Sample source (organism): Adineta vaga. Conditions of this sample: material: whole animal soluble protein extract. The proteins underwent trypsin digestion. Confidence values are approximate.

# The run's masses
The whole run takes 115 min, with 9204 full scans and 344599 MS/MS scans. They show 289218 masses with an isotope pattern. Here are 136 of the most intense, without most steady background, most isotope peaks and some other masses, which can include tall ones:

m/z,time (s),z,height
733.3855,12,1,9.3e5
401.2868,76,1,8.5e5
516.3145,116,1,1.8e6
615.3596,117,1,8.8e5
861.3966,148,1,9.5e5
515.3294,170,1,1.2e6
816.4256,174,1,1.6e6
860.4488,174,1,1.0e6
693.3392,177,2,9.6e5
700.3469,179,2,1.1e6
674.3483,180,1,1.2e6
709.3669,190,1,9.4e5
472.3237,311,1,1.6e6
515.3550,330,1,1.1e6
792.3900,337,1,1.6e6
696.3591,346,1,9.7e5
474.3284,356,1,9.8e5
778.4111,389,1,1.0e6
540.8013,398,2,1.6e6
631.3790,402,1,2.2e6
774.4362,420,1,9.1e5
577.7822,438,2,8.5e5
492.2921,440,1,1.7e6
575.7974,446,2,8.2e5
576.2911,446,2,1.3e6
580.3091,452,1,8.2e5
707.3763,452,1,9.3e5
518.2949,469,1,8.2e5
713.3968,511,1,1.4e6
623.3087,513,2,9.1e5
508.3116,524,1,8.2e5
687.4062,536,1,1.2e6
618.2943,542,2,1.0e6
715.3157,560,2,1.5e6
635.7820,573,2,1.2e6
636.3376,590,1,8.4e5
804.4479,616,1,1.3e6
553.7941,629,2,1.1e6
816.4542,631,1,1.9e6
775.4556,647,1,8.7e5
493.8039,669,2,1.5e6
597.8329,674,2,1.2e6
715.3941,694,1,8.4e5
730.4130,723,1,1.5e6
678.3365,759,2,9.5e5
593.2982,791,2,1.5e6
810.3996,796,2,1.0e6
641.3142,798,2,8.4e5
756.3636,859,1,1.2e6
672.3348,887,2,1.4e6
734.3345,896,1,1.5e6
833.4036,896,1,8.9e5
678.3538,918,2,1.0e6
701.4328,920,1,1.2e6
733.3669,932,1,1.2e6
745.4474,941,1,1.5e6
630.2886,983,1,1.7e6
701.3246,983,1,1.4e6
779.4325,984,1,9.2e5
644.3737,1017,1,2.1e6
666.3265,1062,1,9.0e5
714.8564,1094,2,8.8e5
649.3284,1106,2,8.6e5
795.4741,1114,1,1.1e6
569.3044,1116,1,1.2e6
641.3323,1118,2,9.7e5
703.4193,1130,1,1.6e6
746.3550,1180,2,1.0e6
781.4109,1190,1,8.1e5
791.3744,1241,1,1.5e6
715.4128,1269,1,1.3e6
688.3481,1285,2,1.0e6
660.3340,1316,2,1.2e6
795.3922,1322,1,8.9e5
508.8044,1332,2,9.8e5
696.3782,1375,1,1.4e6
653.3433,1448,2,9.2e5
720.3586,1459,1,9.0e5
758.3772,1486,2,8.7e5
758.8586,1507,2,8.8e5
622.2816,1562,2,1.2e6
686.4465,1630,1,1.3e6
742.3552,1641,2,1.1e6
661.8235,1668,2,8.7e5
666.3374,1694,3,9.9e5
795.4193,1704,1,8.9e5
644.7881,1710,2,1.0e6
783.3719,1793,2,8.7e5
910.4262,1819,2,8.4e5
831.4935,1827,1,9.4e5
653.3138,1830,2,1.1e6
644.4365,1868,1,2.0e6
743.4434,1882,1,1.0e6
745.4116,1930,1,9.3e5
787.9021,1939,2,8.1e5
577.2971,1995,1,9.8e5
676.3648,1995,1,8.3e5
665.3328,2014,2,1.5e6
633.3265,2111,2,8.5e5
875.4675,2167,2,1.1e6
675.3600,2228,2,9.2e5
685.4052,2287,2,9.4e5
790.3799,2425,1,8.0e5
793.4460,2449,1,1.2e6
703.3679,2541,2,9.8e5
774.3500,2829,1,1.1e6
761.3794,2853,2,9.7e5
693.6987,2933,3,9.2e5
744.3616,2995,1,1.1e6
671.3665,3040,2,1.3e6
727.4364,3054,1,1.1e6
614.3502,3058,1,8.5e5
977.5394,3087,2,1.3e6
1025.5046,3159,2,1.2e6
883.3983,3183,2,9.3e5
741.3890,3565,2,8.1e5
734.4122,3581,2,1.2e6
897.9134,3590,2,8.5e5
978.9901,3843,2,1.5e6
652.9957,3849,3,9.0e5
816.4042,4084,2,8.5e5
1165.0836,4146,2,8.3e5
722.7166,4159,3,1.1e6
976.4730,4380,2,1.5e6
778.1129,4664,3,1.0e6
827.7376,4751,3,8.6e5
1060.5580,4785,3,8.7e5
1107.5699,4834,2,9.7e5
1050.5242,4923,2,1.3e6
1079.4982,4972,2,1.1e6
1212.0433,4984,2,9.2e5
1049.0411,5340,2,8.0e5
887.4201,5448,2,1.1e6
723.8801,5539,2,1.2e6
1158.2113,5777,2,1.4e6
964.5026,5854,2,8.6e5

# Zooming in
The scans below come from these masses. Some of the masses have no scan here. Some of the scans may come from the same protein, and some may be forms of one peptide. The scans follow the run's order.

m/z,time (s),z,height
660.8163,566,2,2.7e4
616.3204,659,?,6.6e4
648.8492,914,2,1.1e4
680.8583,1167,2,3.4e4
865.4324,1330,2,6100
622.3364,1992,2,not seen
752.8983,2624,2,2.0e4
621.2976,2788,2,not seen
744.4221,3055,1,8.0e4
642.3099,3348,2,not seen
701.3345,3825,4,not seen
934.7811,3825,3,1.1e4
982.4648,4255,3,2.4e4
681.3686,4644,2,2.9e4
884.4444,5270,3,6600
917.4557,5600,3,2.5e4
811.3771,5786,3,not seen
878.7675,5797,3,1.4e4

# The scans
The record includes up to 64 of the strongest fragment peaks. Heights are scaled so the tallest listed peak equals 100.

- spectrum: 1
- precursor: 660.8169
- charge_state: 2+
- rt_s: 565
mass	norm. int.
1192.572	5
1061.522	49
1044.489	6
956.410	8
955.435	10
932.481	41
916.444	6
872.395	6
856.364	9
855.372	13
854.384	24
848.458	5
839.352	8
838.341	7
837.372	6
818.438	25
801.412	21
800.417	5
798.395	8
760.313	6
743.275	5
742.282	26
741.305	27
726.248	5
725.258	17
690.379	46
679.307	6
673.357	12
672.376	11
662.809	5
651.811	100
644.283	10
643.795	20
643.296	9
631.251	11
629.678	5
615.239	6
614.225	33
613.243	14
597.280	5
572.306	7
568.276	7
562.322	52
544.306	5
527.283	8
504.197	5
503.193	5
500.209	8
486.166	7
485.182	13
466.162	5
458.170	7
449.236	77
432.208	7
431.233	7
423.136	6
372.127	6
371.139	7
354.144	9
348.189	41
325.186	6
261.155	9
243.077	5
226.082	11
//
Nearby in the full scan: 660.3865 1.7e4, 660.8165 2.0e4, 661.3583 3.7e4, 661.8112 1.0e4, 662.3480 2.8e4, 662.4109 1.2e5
Potential peptides:
#1 QMENQQITSNK: near certain
Protein: Uncharacterized protein (EDS130_LOCUS25467, A0A814WIP1, Adineta ricciae)
Peak labels:
* 261.155 = y2
* 348.189 = y3
* 449.236 = y4
* 562.322 = y5
* 690.379 = y6
* 818.438 = y7
* 932.481 = y8
* 1061.522 = y9
* 1192.572 = y10
* 503.193 = b4
* 631.251 = b5
* 872.395 = b7
* 432.208 = y4-NH3
* 544.306 = y5-H2O
* 673.357 = y6-NH3
* 801.412 = y7-NH3
* 1044.489 = y9-NH3
* 243.077 = b2-NH3
* 371.139 = b3-H2O
* 372.127 = b3-NH3
* 485.182 = b4-H2O
* 486.166 = b4-NH3
* 613.243 = b5-H2O
* 614.225 = b5-NH3
* 741.305 = b6-H2O
* 742.282 = b6-NH3
* 854.384 = b7-H2O
* 855.372 = b7-NH3
* 955.435 = b8-H2O
* 956.410 = b8-NH3
* 651.811 = precursor-H2O++
* 500.209 = ENQQ internal

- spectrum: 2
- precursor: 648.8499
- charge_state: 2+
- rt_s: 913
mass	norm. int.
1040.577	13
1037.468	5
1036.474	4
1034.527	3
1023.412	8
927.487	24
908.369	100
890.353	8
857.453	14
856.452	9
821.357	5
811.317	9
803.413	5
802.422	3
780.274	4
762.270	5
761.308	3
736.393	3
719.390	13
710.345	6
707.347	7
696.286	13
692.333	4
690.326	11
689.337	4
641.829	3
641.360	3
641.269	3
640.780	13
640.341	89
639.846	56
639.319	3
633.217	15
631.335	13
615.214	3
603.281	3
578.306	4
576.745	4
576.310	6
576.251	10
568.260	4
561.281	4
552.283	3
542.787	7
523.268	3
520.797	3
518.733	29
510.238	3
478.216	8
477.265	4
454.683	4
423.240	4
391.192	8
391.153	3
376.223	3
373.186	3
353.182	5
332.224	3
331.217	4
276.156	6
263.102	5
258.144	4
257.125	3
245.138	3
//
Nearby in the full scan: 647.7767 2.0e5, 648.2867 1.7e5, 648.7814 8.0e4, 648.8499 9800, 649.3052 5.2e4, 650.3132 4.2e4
Potential peptides:
#1 QQIAHELTASAK: near certain
Protein: WASH complex subunit strumpellin (IZO911_LOCUS19563, A0A819I456, Adineta steineri)
Peak labels:
* 376.223 = y4
* 477.265 = y5
* 719.390 = y7
* 856.452 = y8
* 927.487 = y9
* 1040.577 = y10
* 520.797 = y10++
* 257.125 = b2
* 578.306 = b5
* 707.347 = b6
* 576.310 = y11-NH3++
* 353.182 = b3-NH3
* 423.240 = b4-H2O
* 561.281 = b5-NH3
* 689.337 = b6-H2O
* 690.326 = b6-NH3
* 802.422 = b7-H2O
* 803.413 = b7-NH3
* 639.846 = precursor-H2O++
* 640.341 = precursor-NH3++
Probably mixed in: FDKPDSM(+15.99)ADEK, 2+, precursor 649.78. Ions: b2 263.102, y2 276.156, b5 603.281, y6 696.286, y7 811.317, y8 908.369, b9 1023.412

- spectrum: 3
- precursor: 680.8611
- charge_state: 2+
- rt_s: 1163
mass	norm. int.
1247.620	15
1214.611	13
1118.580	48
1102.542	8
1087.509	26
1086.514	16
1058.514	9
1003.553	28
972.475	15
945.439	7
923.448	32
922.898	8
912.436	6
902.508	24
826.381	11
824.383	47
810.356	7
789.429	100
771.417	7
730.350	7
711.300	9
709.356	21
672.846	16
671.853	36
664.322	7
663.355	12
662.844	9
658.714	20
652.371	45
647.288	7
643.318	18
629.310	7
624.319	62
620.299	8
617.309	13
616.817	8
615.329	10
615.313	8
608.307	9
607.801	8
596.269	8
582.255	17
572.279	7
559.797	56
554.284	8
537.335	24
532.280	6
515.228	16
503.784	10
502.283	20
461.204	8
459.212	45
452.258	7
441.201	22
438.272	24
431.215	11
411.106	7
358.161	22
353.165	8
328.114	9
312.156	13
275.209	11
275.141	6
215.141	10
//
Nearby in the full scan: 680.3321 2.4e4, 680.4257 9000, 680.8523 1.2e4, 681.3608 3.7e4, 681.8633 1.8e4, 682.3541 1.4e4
Potential peptides:
#1 IEDTVHEVYKK: near certain
Protein: TMEM205-like domain-containing protein (VCS650_LOCUS20448, A0A814PL41, Adineta steineri)
Peak labels:
* 275.209 = y2
* 438.272 = y3
* 537.335 = y4
* 902.508 = y7
* 1003.553 = y8
* 502.283 = y8++
* 1118.580 = y9
* 559.797 = y9++
* 1247.620 = y10
* 624.319 = y10++
* 358.161 = b3
* 459.212 = b4
* 824.383 = b7
* 923.448 = b8
* 1086.514 = b9
* 1214.611 = b10
* 607.801 = b10++
* 615.313 = y10-H2O++
* 441.201 = b4-H2O
* 215.141 = a2
* 431.215 = a4
* 1058.514 = a9
* 671.853 = precursor-H2O++
* 608.307 = b10++ 13C

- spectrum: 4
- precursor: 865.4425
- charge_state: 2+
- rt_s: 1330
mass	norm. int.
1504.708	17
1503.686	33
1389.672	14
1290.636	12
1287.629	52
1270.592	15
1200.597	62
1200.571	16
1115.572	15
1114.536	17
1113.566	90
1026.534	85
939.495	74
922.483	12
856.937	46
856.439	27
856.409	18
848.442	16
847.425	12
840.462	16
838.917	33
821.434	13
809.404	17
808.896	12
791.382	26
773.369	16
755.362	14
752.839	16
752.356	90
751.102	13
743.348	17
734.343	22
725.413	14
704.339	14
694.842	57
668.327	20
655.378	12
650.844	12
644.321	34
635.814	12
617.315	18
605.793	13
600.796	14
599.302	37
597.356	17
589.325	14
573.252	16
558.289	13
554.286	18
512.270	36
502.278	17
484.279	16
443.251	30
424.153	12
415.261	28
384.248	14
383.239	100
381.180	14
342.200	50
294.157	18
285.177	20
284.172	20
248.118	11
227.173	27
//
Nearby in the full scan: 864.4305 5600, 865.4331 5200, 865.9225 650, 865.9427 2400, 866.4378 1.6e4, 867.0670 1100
Potential peptides:
#1 LLDTSSSSTNQNVVHK: near certain
Protein: MSP domain-containing protein (VCS650_LOCUS43110, A0A815UKW5, Adineta steineri)
Peak labels:
* 284.172 = y2
* 383.239 = y3
* 939.495 = y8
* 1026.534 = y9
* 1113.566 = y10
* 1200.597 = y11
* 600.796 = y11++
* 1287.629 = y12
* 644.321 = y12++
* 694.842 = y13++
* 1503.686 = y14
* 752.356 = y14++
* 808.896 = y15++
* 227.173 = b2
* 342.200 = b3
* 443.251 = b4
* 617.315 = b6
* 704.339 = b7
* 791.382 = b8
* 821.434 = y7-NH3
* 922.483 = y8-NH3
* 1270.592 = y12-NH3
* 635.814 = y12-NH3++
* 743.348 = y14-H2O++
* 512.270 = b5-H2O
* 599.302 = b6-H2O
* 773.369 = b8-H2O
* 856.439 = precursor-H2O++
* 856.937 = precursor-NH3++
* 809.404 = y15++ 13C

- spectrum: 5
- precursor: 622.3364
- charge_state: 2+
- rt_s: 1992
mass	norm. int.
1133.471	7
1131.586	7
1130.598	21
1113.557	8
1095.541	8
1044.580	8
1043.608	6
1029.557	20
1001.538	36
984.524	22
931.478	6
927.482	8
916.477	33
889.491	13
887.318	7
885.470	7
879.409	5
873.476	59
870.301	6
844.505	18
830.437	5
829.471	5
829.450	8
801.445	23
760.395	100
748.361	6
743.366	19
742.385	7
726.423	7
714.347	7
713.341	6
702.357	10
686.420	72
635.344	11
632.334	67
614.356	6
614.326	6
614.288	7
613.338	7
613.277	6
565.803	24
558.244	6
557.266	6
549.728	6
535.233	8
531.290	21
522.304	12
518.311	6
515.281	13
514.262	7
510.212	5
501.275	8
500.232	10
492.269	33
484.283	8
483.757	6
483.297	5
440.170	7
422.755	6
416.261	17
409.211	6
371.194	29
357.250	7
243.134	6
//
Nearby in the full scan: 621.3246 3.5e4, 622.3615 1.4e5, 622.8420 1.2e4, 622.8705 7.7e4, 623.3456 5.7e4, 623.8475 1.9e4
Potential peptides:
#1 IEQLQTDLQR: very likely
Protein: Uncharacterized protein (EDS130_LOCUS25467, A0A814WIP1, Adineta ricciae)
Peak labels:
* 416.261 = y3
* 531.290 = y4
* 632.334 = y5
* 760.395 = y6
* 873.476 = y7
* 1001.538 = y8
* 501.275 = y8++
* 1130.598 = y9
* 565.803 = y9++
* 243.134 = b2
* 371.194 = b3
* 484.283 = b4
* 514.262 = y4-NH3
* 614.326 = y5-H2O
* 742.385 = y6-H2O
* 743.366 = y6-NH3
* 984.524 = y8-NH3
* 492.269 = y8-H2O++
* 1113.557 = y9-NH3
* 613.338 = precursor-H2O++

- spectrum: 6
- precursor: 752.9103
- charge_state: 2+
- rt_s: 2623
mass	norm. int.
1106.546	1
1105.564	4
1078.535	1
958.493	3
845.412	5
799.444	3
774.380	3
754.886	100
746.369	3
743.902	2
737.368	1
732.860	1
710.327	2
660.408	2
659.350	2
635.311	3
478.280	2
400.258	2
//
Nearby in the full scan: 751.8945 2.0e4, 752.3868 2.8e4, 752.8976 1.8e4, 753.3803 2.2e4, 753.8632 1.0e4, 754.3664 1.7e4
Potential peptides:
#1 K(+14.02)ASVFLADINQER: long shot
Protein: Palmitoyl-protein thioesterase 1 (EDS130_LOCUS13898, A0A815P5N5, Adineta ricciae), if the peptide is right
Peak labels:
* 659.350 = y5
* 774.380 = y6
* 845.412 = y7
* 958.493 = y8
* 1105.564 = y9
* 400.258 = b4
* 660.408 = b6
* 743.902 = precursor-H2O++

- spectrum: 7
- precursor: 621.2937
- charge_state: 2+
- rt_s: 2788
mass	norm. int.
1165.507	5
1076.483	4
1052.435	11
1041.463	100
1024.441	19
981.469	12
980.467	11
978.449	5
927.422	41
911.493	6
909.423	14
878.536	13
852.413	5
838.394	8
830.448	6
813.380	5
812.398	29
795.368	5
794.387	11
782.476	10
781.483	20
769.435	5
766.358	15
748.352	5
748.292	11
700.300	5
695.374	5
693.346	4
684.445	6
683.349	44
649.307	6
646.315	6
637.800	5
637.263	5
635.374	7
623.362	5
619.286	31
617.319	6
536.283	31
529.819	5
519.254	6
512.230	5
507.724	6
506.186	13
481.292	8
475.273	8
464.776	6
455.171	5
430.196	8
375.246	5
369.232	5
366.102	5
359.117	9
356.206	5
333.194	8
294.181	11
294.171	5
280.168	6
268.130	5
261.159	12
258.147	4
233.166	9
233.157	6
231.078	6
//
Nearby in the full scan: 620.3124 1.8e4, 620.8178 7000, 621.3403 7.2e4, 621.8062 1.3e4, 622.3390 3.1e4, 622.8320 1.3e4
Potential peptides:
#1 SINDEFNQFK: near certain
Protein: a variant or close relative of Uncharacterized protein (EDS130_LOCUS25467, A0A814WIP1, Adineta ricciae)
Peak labels:
* 294.181 = y2
* 536.283 = y4
* 683.349 = y5
* 812.398 = y6
* 927.422 = y7
* 1041.463 = y8
* 430.196 = b4
* 519.254 = y4-NH3
* 794.387 = y6-H2O
* 795.368 = y6-NH3
* 1024.441 = y8-NH3
* 512.230 = y8-H2O++
* 506.186 = NDEF internal

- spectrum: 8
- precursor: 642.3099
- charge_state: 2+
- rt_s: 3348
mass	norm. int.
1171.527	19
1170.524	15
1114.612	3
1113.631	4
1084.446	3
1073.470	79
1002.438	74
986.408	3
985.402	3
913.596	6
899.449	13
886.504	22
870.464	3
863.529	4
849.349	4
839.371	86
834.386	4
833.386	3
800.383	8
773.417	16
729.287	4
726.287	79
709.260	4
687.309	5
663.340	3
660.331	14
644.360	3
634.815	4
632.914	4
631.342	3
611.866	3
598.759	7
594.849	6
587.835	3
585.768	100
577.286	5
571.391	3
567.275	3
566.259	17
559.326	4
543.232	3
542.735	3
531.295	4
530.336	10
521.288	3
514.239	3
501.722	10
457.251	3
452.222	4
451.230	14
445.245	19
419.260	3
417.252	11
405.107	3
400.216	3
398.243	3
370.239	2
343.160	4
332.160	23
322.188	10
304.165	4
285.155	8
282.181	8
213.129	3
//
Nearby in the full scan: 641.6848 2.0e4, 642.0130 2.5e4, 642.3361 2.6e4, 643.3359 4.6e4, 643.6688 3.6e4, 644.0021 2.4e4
Potential peptides:
#1 LPAYIC(+57.02)DEFR: near certain
Protein: WASH complex subunit strumpellin (IZO911_LOCUS19563, A0A819I456, Adineta steineri)
Peak labels:
* 322.188 = y2
* 451.230 = y3
* 566.259 = y4
* 726.287 = y5
* 839.371 = y6
* 1002.438 = y7
* 501.722 = y7++
* 1073.470 = y8
* 1170.524 = y9
* 585.768 = y9++
* 282.181 = b3
* 445.245 = b4
* 833.386 = b7
* 709.260 = y5-NH3
* 985.402 = y7-NH3
* 417.252 = a4
* 332.160 = PAY internal
* 405.107 = C(+57.02)DE internal
* 986.408 = y7-NH3 13C
* 1171.527 = y9 13C

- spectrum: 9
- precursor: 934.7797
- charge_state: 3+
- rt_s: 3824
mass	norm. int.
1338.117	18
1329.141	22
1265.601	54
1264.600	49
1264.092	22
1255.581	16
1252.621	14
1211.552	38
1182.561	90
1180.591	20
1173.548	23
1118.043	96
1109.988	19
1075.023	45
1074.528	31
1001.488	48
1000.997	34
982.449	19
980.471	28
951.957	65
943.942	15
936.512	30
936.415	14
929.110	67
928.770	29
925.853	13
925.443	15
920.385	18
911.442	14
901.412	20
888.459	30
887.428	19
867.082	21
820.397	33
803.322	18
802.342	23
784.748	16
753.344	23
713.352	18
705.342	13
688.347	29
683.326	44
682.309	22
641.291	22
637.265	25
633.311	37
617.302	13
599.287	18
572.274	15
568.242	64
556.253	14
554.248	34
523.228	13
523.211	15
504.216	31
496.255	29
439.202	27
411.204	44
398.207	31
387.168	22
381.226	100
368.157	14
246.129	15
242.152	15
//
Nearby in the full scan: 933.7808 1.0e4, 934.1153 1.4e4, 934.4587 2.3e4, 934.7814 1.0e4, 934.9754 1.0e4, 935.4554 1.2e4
Potential peptides:
#1 FGAYESFVQNHLVQAEYWHDPHK: near certain
Protein: Palmitoyl-protein thioesterase 1 (EDS130_LOCUS13898, A0A815P5N5, Adineta ricciae)
Peak labels:
* 381.226 = y3
* 496.255 = y4
* 633.311 = y5
* 982.449 = y7
* 556.253 = y8++
* 705.342 = y11++
* 887.428 = y14++
* 1000.997 = y16++
* 1074.528 = y17++
* 1118.043 = y18++
* 1182.561 = y19++
* 1264.092 = y20++
* 439.202 = b4
* 568.242 = b5
* 802.342 = b7
* 901.412 = b8
* 1211.552 = b20++
* 1173.548 = y19-H2O++
* 1255.581 = y20-NH3++
* 637.265 = b6-H2O
* 411.204 = a4
* 928.770 = precursor-H2O+++
* 929.110 = precursor-NH3+++
* 1075.023 = y17++ 13C
* 1264.600 = y20++ 13C
Probably mixed in: C(+57.02)LTEIASIQVAQYEDK, 2+, precursor 934.46. Ions: b4 504.216, y4 554.248, b5 617.302, y5 682.309, y6 753.344, b8 888.459, y8 980.471, y10 1180.591

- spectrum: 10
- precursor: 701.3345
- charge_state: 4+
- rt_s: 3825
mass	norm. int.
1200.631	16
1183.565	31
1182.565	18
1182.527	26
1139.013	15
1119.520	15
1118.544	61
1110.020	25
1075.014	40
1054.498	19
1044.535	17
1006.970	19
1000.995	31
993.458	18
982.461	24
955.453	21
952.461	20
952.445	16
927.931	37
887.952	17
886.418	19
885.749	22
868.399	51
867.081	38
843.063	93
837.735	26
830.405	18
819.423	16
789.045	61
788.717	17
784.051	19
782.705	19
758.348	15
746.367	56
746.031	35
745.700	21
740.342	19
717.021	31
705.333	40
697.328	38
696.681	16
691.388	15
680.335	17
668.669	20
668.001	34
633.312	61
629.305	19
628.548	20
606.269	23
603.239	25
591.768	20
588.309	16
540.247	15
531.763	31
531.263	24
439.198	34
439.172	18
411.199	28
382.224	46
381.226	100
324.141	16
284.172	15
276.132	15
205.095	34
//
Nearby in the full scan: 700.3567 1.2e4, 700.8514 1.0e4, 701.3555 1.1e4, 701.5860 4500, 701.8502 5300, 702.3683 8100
Same neutral mass as scan 9, in a different charge state and at about the same time. The peaks in common include that scan's b4, y3, y5, y7, y11++, y16++ and y19++.
Potential peptides:
#1 FGAYESFVQNHLVQAEYWHDPHK: near certain
Protein: Palmitoyl-protein thioesterase 1 (EDS130_LOCUS13898, A0A815P5N5, Adineta ricciae)
Peak labels:
* 284.172 = y2
* 381.226 = y3
* 633.312 = y5
* 982.461 = y7
* 1182.527 = y9
* 591.768 = y9++
* 705.333 = y11++
* 830.405 = y13++
* 1000.995 = y16++
* 745.700 = y18+++
* 1182.565 = y19++
* 788.717 = y19+++
* 843.063 = y20+++
* 885.749 = y22+++
* 205.095 = b2
* 276.132 = b3
* 439.198 = b4
* 697.328 = b12++
* 439.172 = WHD internal
* 746.031 = y18+++ 13C
* 746.367 = y18+++ 13C2

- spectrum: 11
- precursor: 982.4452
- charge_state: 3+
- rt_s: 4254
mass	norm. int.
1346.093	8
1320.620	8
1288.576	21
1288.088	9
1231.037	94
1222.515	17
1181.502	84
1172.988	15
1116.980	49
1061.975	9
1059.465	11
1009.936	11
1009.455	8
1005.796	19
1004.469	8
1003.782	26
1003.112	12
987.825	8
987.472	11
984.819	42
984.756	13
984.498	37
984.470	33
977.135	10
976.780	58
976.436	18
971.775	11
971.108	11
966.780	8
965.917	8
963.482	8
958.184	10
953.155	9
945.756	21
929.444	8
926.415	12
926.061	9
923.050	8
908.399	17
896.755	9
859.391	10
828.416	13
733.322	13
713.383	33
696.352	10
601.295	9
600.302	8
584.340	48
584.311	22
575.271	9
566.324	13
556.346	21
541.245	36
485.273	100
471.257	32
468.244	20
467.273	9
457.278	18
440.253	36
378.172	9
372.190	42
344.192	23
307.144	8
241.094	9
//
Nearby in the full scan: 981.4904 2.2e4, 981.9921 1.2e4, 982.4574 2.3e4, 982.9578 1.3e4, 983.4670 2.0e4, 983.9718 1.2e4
Potential peptides:
#1 IGSNIVEDTSNGFFMNANHQIDYAC(+57.02)K: very likely
Protein: Palmitoyl-protein thioesterase 1 (EDS130_LOCUS13898, A0A815P5N5, Adineta ricciae)
Peak labels:
* 307.144 = y2
* 541.245 = y4
* 908.399 = y15++
* 1059.465 = y18++
* 1116.980 = y19++
* 1181.502 = y20++
* 1231.037 = y21++
* 372.190 = b4
* 485.273 = b5
* 584.340 = b6
* 713.383 = b7
* 828.416 = b8
* 1172.988 = y20-NH3++
* 1222.515 = y21-NH3++
* 468.244 = b5-NH3
* 566.324 = b6-H2O
* 696.352 = b7-NH3
* 344.192 = a4
* 457.278 = a5
* 556.346 = a6
* 976.436 = precursor-H2O+++
* 976.780 = precursor-NH3+++

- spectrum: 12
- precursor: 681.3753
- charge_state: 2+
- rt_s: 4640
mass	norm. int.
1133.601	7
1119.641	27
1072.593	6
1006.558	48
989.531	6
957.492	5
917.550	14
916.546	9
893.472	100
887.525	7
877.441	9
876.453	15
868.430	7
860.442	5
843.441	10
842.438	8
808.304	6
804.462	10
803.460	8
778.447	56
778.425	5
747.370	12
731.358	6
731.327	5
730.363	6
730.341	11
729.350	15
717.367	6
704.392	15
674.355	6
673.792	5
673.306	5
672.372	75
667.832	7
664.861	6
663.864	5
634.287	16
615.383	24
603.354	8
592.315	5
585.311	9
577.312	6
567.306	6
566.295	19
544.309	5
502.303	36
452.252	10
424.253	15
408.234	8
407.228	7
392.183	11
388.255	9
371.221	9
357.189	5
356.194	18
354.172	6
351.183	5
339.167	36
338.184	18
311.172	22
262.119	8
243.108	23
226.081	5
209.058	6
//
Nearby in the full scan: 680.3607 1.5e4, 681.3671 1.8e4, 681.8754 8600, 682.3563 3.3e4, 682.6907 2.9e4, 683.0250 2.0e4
Potential peptides:
#1 QNLIDYINQLK: near certain
Protein: Uncharacterized protein (EDS130_LOCUS25467, A0A814WIP1, Adineta ricciae)
Peak labels:
* 388.255 = y3
* 502.303 = y4
* 615.383 = y5
* 778.447 = y6
* 893.472 = y7
* 1006.558 = y8
* 1119.641 = y9
* 243.108 = b2
* 356.194 = b3
* 747.370 = b6
* 876.453 = y7-NH3
* 989.531 = y8-NH3
* 226.081 = b2-NH3
* 338.184 = b3-H2O
* 339.167 = b3-NH3
* 452.252 = b4-NH3
* 566.295 = b5-H2O
* 729.350 = b6-H2O
* 730.341 = b6-NH3
* 842.438 = b7-H2O
* 672.372 = precursor-H2O++
* 392.183 = IDY internal

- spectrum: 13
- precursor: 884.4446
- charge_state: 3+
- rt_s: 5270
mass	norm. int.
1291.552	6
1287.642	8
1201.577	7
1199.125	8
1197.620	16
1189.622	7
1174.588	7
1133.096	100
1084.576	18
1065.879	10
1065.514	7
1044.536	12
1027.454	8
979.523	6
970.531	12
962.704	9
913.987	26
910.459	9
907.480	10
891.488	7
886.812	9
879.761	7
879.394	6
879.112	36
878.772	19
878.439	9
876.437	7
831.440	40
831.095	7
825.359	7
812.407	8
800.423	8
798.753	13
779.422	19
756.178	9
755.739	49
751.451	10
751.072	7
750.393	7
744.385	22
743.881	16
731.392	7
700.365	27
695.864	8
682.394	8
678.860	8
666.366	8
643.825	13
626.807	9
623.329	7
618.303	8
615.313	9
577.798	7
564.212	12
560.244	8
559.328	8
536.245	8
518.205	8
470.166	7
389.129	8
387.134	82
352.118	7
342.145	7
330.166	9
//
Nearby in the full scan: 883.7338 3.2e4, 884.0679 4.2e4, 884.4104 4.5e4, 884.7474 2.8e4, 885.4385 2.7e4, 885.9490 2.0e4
Potential peptides:
#1 C(+57.02)PEPPMLNLISIGGQHQGVFGFPR: near certain
Protein: Palmitoyl-protein thioesterase 1 (EDS130_LOCUS13898, A0A815P5N5, Adineta ricciae)
Peak labels:
* 623.329 = y5
* 779.422 = y7
* 907.480 = y8
* 1044.536 = y9
* 615.313 = y11++
* 643.825 = y12++
* 700.365 = y13++
* 743.881 = y14++
* 800.423 = y15++
* 913.987 = y17++
* 970.531 = y18++
* 1084.576 = y20++
* 1133.096 = y21++
* 755.739 = y21+++
* 1197.620 = y22++
* 798.753 = y22+++
* 387.134 = b3
* 825.359 = b7
* 878.439 = precursor-H2O+++
* 878.772 = precursor-NH3+++
* 666.366 = PPMLNL internal
* 682.394 = PMLNLI internal
* 744.385 = y14++ 13C
* 879.112 = precursor-NH3+++ 13C

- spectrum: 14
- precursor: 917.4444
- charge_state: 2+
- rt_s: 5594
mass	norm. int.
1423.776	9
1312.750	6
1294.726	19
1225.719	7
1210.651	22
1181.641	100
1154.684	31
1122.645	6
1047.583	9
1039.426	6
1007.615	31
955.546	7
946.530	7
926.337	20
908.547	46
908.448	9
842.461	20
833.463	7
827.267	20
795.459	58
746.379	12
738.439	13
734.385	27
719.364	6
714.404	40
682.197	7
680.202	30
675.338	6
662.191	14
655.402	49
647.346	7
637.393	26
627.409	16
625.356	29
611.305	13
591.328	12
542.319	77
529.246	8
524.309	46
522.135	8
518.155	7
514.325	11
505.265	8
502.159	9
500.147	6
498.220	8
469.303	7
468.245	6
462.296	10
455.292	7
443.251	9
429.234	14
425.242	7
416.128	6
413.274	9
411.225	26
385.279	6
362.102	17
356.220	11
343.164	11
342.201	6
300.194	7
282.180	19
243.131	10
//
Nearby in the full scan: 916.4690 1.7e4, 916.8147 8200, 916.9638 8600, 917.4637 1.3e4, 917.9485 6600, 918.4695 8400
Potential peptides:
#1 DMDC(+57.02)SAFVIGIYTLTK: near certain
Protein: WASH complex subunit strumpellin (IZO911_LOCUS19563, A0A819I456, Adineta steineri)
Peak labels:
* 462.296 = y4
* 625.356 = y5
* 738.439 = y6
* 795.459 = y7
* 908.547 = y8
* 1007.615 = y9
* 1154.684 = y10
* 1225.719 = y11
* 1312.750 = y12
* 362.102 = b3
* 522.135 = b4
* 680.202 = b6
* 827.267 = b7
* 926.337 = b8
* 1039.426 = b9
* 662.191 = b6-H2O

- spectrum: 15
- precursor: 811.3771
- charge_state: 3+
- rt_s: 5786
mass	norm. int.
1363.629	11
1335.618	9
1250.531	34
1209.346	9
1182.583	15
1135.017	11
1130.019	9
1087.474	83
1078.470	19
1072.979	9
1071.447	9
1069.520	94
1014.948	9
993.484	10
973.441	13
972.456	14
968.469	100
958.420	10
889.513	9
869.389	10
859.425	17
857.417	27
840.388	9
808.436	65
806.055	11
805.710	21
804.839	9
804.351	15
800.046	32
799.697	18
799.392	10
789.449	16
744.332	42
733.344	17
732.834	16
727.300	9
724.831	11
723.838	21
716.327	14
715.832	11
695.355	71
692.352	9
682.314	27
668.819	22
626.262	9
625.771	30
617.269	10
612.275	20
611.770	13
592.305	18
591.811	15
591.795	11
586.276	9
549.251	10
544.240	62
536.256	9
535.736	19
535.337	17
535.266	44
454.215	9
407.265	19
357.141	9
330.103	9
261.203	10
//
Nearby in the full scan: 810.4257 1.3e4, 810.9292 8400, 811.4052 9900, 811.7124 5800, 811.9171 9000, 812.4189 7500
Potential peptides:
#1 QYHSDLIDDYLTC(+57.02)LC(+57.02)QFIK: near certain
Protein: WASH complex subunit strumpellin (IZO911_LOCUS19563, A0A819I456, Adineta steineri)
Peak labels:
* 407.265 = y3
* 695.355 = y5
* 808.436 = y6
* 968.469 = y7
* 1069.520 = y8
* 535.266 = y8++
* 1182.583 = y9
* 591.811 = y9++
* 744.332 = b6
* 857.417 = b7
* 972.456 = b8
* 1087.474 = b9
* 544.240 = b9++
* 1250.531 = b10
* 625.771 = b10++
* 1363.629 = b11
* 682.314 = b11++
* 732.834 = b12++
* 869.389 = b14++
* 993.484 = y16-H2O++
* 727.300 = b6-NH3
* 840.388 = b7-NH3
* 723.838 = b12-H2O++
* 804.351 = b13-NH3++
* 1078.470 = b17-NH3++
* 1135.017 = b18-NH3++
* 1335.618 = a11
* 805.710 = precursor-NH3+++
* 549.251 = LC(+57.02)QF internal

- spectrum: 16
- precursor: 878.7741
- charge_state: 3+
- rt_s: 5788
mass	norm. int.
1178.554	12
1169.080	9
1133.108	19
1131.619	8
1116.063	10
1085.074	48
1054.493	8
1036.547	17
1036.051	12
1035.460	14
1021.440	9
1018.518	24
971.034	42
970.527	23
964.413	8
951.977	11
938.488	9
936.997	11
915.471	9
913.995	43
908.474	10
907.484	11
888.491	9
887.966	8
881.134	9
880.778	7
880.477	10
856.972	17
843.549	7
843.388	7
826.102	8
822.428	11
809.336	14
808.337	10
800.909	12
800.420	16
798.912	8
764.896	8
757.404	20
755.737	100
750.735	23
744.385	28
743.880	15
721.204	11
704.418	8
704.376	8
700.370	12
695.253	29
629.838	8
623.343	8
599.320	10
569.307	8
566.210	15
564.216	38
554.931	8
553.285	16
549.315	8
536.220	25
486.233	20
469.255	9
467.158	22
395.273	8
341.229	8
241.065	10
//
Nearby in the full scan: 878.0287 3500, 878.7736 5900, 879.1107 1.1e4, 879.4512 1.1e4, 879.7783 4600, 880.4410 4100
Potential peptides:
#1 C(+39.99)PEPPMLNLISIGGQHQGVFGFPR: toss-up
Protein: Palmitoyl-protein thioesterase 1 (EDS130_LOCUS13898, A0A815P5N5, Adineta ricciae), if the peptide is right
Peak labels:
* 907.484 = y8
* 700.370 = y13++
* 743.880 = y14++
* 800.420 = y15++
* 856.972 = y16++
* 913.995 = y17++
* 970.527 = y18++
* 1036.051 = y19++
* 1133.108 = y21++
* 755.737 = y21+++
* 241.065 = b2
* 467.158 = b4
* 564.216 = b5
* 695.253 = b6
* 808.337 = b7
* 1035.460 = b9
* 536.220 = a5
* 553.285 = PPMLN internal
* 971.034 = y18++ 13C
* 1036.547 = y19++ 13C

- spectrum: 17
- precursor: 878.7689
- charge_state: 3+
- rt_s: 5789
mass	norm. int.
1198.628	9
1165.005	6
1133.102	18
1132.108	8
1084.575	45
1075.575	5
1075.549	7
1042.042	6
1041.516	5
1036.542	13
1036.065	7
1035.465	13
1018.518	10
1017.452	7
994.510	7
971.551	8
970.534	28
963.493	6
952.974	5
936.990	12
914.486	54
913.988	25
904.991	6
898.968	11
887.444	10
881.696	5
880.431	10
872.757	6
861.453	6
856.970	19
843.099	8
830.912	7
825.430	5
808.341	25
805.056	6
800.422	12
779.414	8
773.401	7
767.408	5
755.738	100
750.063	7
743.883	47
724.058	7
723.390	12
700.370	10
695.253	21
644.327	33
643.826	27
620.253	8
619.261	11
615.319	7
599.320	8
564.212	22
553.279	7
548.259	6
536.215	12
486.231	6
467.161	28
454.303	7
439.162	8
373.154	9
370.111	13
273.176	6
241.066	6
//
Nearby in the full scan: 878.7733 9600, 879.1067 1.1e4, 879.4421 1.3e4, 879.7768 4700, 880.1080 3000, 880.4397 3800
Relative to scan 13, this peptide measures about 17.03 Da lighter. Shared peaks include that scan's y13++, y14++, y15++, y17++, y18++, y20++, y21++ and y21+++. Moved by the same mass: scan 13's b3 to 370.111, b7 to 808.341.
Potential peptides:
#1 C(+39.99)PEPPMLNLISIGGQHQGVFGFPR: likely
Protein: Palmitoyl-protein thioesterase 1 (EDS130_LOCUS13898, A0A815P5N5, Adineta ricciae), if the peptide is right
Peak labels:
* 779.414 = y7
* 615.319 = y11++
* 643.826 = y12++
* 700.370 = y13++
* 743.883 = y14++
* 800.422 = y15++
* 856.970 = y16++
* 913.988 = y17++
* 970.534 = y18++
* 1036.065 = y19++
* 1084.575 = y20++
* 1133.102 = y21++
* 755.738 = y21+++
* 241.066 = b2
* 370.111 = b3
* 467.161 = b4
* 564.212 = b5
* 695.253 = b6
* 808.341 = b7
* 1035.465 = b9
* 904.991 = y17-H2O++
* 1075.575 = y20-H2O++
* 1017.452 = b9-H2O
* 536.215 = a5
* 872.757 = precursor-H2O+++
* 454.303 = LNLI internal
* 553.279 = PPMLN internal
* 644.327 = y12++ 13C
* 914.486 = y17++ 13C

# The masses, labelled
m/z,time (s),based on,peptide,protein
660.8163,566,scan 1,QMENQQITSNK,Uncharacterized protein (A0A814WIP1)
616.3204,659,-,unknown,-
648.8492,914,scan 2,QQIAHELTASAK,WASH complex subunit strumpellin (A0A819I456)
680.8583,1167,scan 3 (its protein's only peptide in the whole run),IEDTVHEVYKK,TMEM205-like domain-containing protein (A0A814PL41) (rests on one peptide)
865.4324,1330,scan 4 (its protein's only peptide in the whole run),LLDTSSSSTNQNVVHK,MSP domain-containing protein (A0A815UKW5) (rests on one peptide)
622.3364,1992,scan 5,IEQLQTDLQR,Uncharacterized protein (A0A814WIP1)
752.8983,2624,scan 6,K(+14.02)ASVFLADINQER (only a guess),"Palmitoyl-protein thioesterase 1 (A0A815P5N5), if the peptide is right"
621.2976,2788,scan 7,SINDEFNQFK,a variant or close relative of Uncharacterized protein (A0A814WIP1)
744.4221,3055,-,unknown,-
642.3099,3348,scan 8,LPAYIC(+57.02)DEFR,WASH complex subunit strumpellin (A0A819I456)
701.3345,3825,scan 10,FGAYESFVQNHLVQAEYWHDPHK,Palmitoyl-protein thioesterase 1 (A0A815P5N5)
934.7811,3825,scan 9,FGAYESFVQNHLVQAEYWHDPHK,Palmitoyl-protein thioesterase 1 (A0A815P5N5)
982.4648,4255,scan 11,IGSNIVEDTSNGFFMNANHQIDYAC(+57.02)K,Palmitoyl-protein thioesterase 1 (A0A815P5N5)
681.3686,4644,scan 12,QNLIDYINQLK,Uncharacterized protein (A0A814WIP1)
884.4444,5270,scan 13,C(+57.02)PEPPMLNLISIGGQHQGVFGFPR,Palmitoyl-protein thioesterase 1 (A0A815P5N5)
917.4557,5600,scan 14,DMDC(+57.02)SAFVIGIYTLTK,WASH complex subunit strumpellin (A0A819I456)
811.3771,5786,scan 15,QYHSDLIDDYLTC(+57.02)LC(+57.02)QFIK,WASH complex subunit strumpellin (A0A819I456)
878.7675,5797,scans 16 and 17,C(+39.99)PEPPMLNLISIGGQHQGVFGFPR (uncertain),"Palmitoyl-protein thioesterase 1 (A0A815P5N5), if the peptide is right"

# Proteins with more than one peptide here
- Scans 1, 5, 7 and 12: 4 peptides of Uncharacterized protein (EDS130_LOCUS25467, A0A814WIP1, Adineta ricciae) or of its close relatives.
- Scans 2, 8, 14 and 15: 4 peptides of WASH complex subunit strumpellin (IZO911_LOCUS19563, A0A819I456, Adineta steineri). These scans cover residues 960-971, 1082-1116 and 1159-1168 of its 1170 residues.
- Scans 9, 10, 11 and 13: 3 peptides of Palmitoyl-protein thioesterase 1 (EDS130_LOCUS13898, A0A815P5N5, Adineta ricciae). These scans cover residues 60-85, 116-139 and 157-179 of its 295 residues. Scans 6, 16 and 17 may belong here too.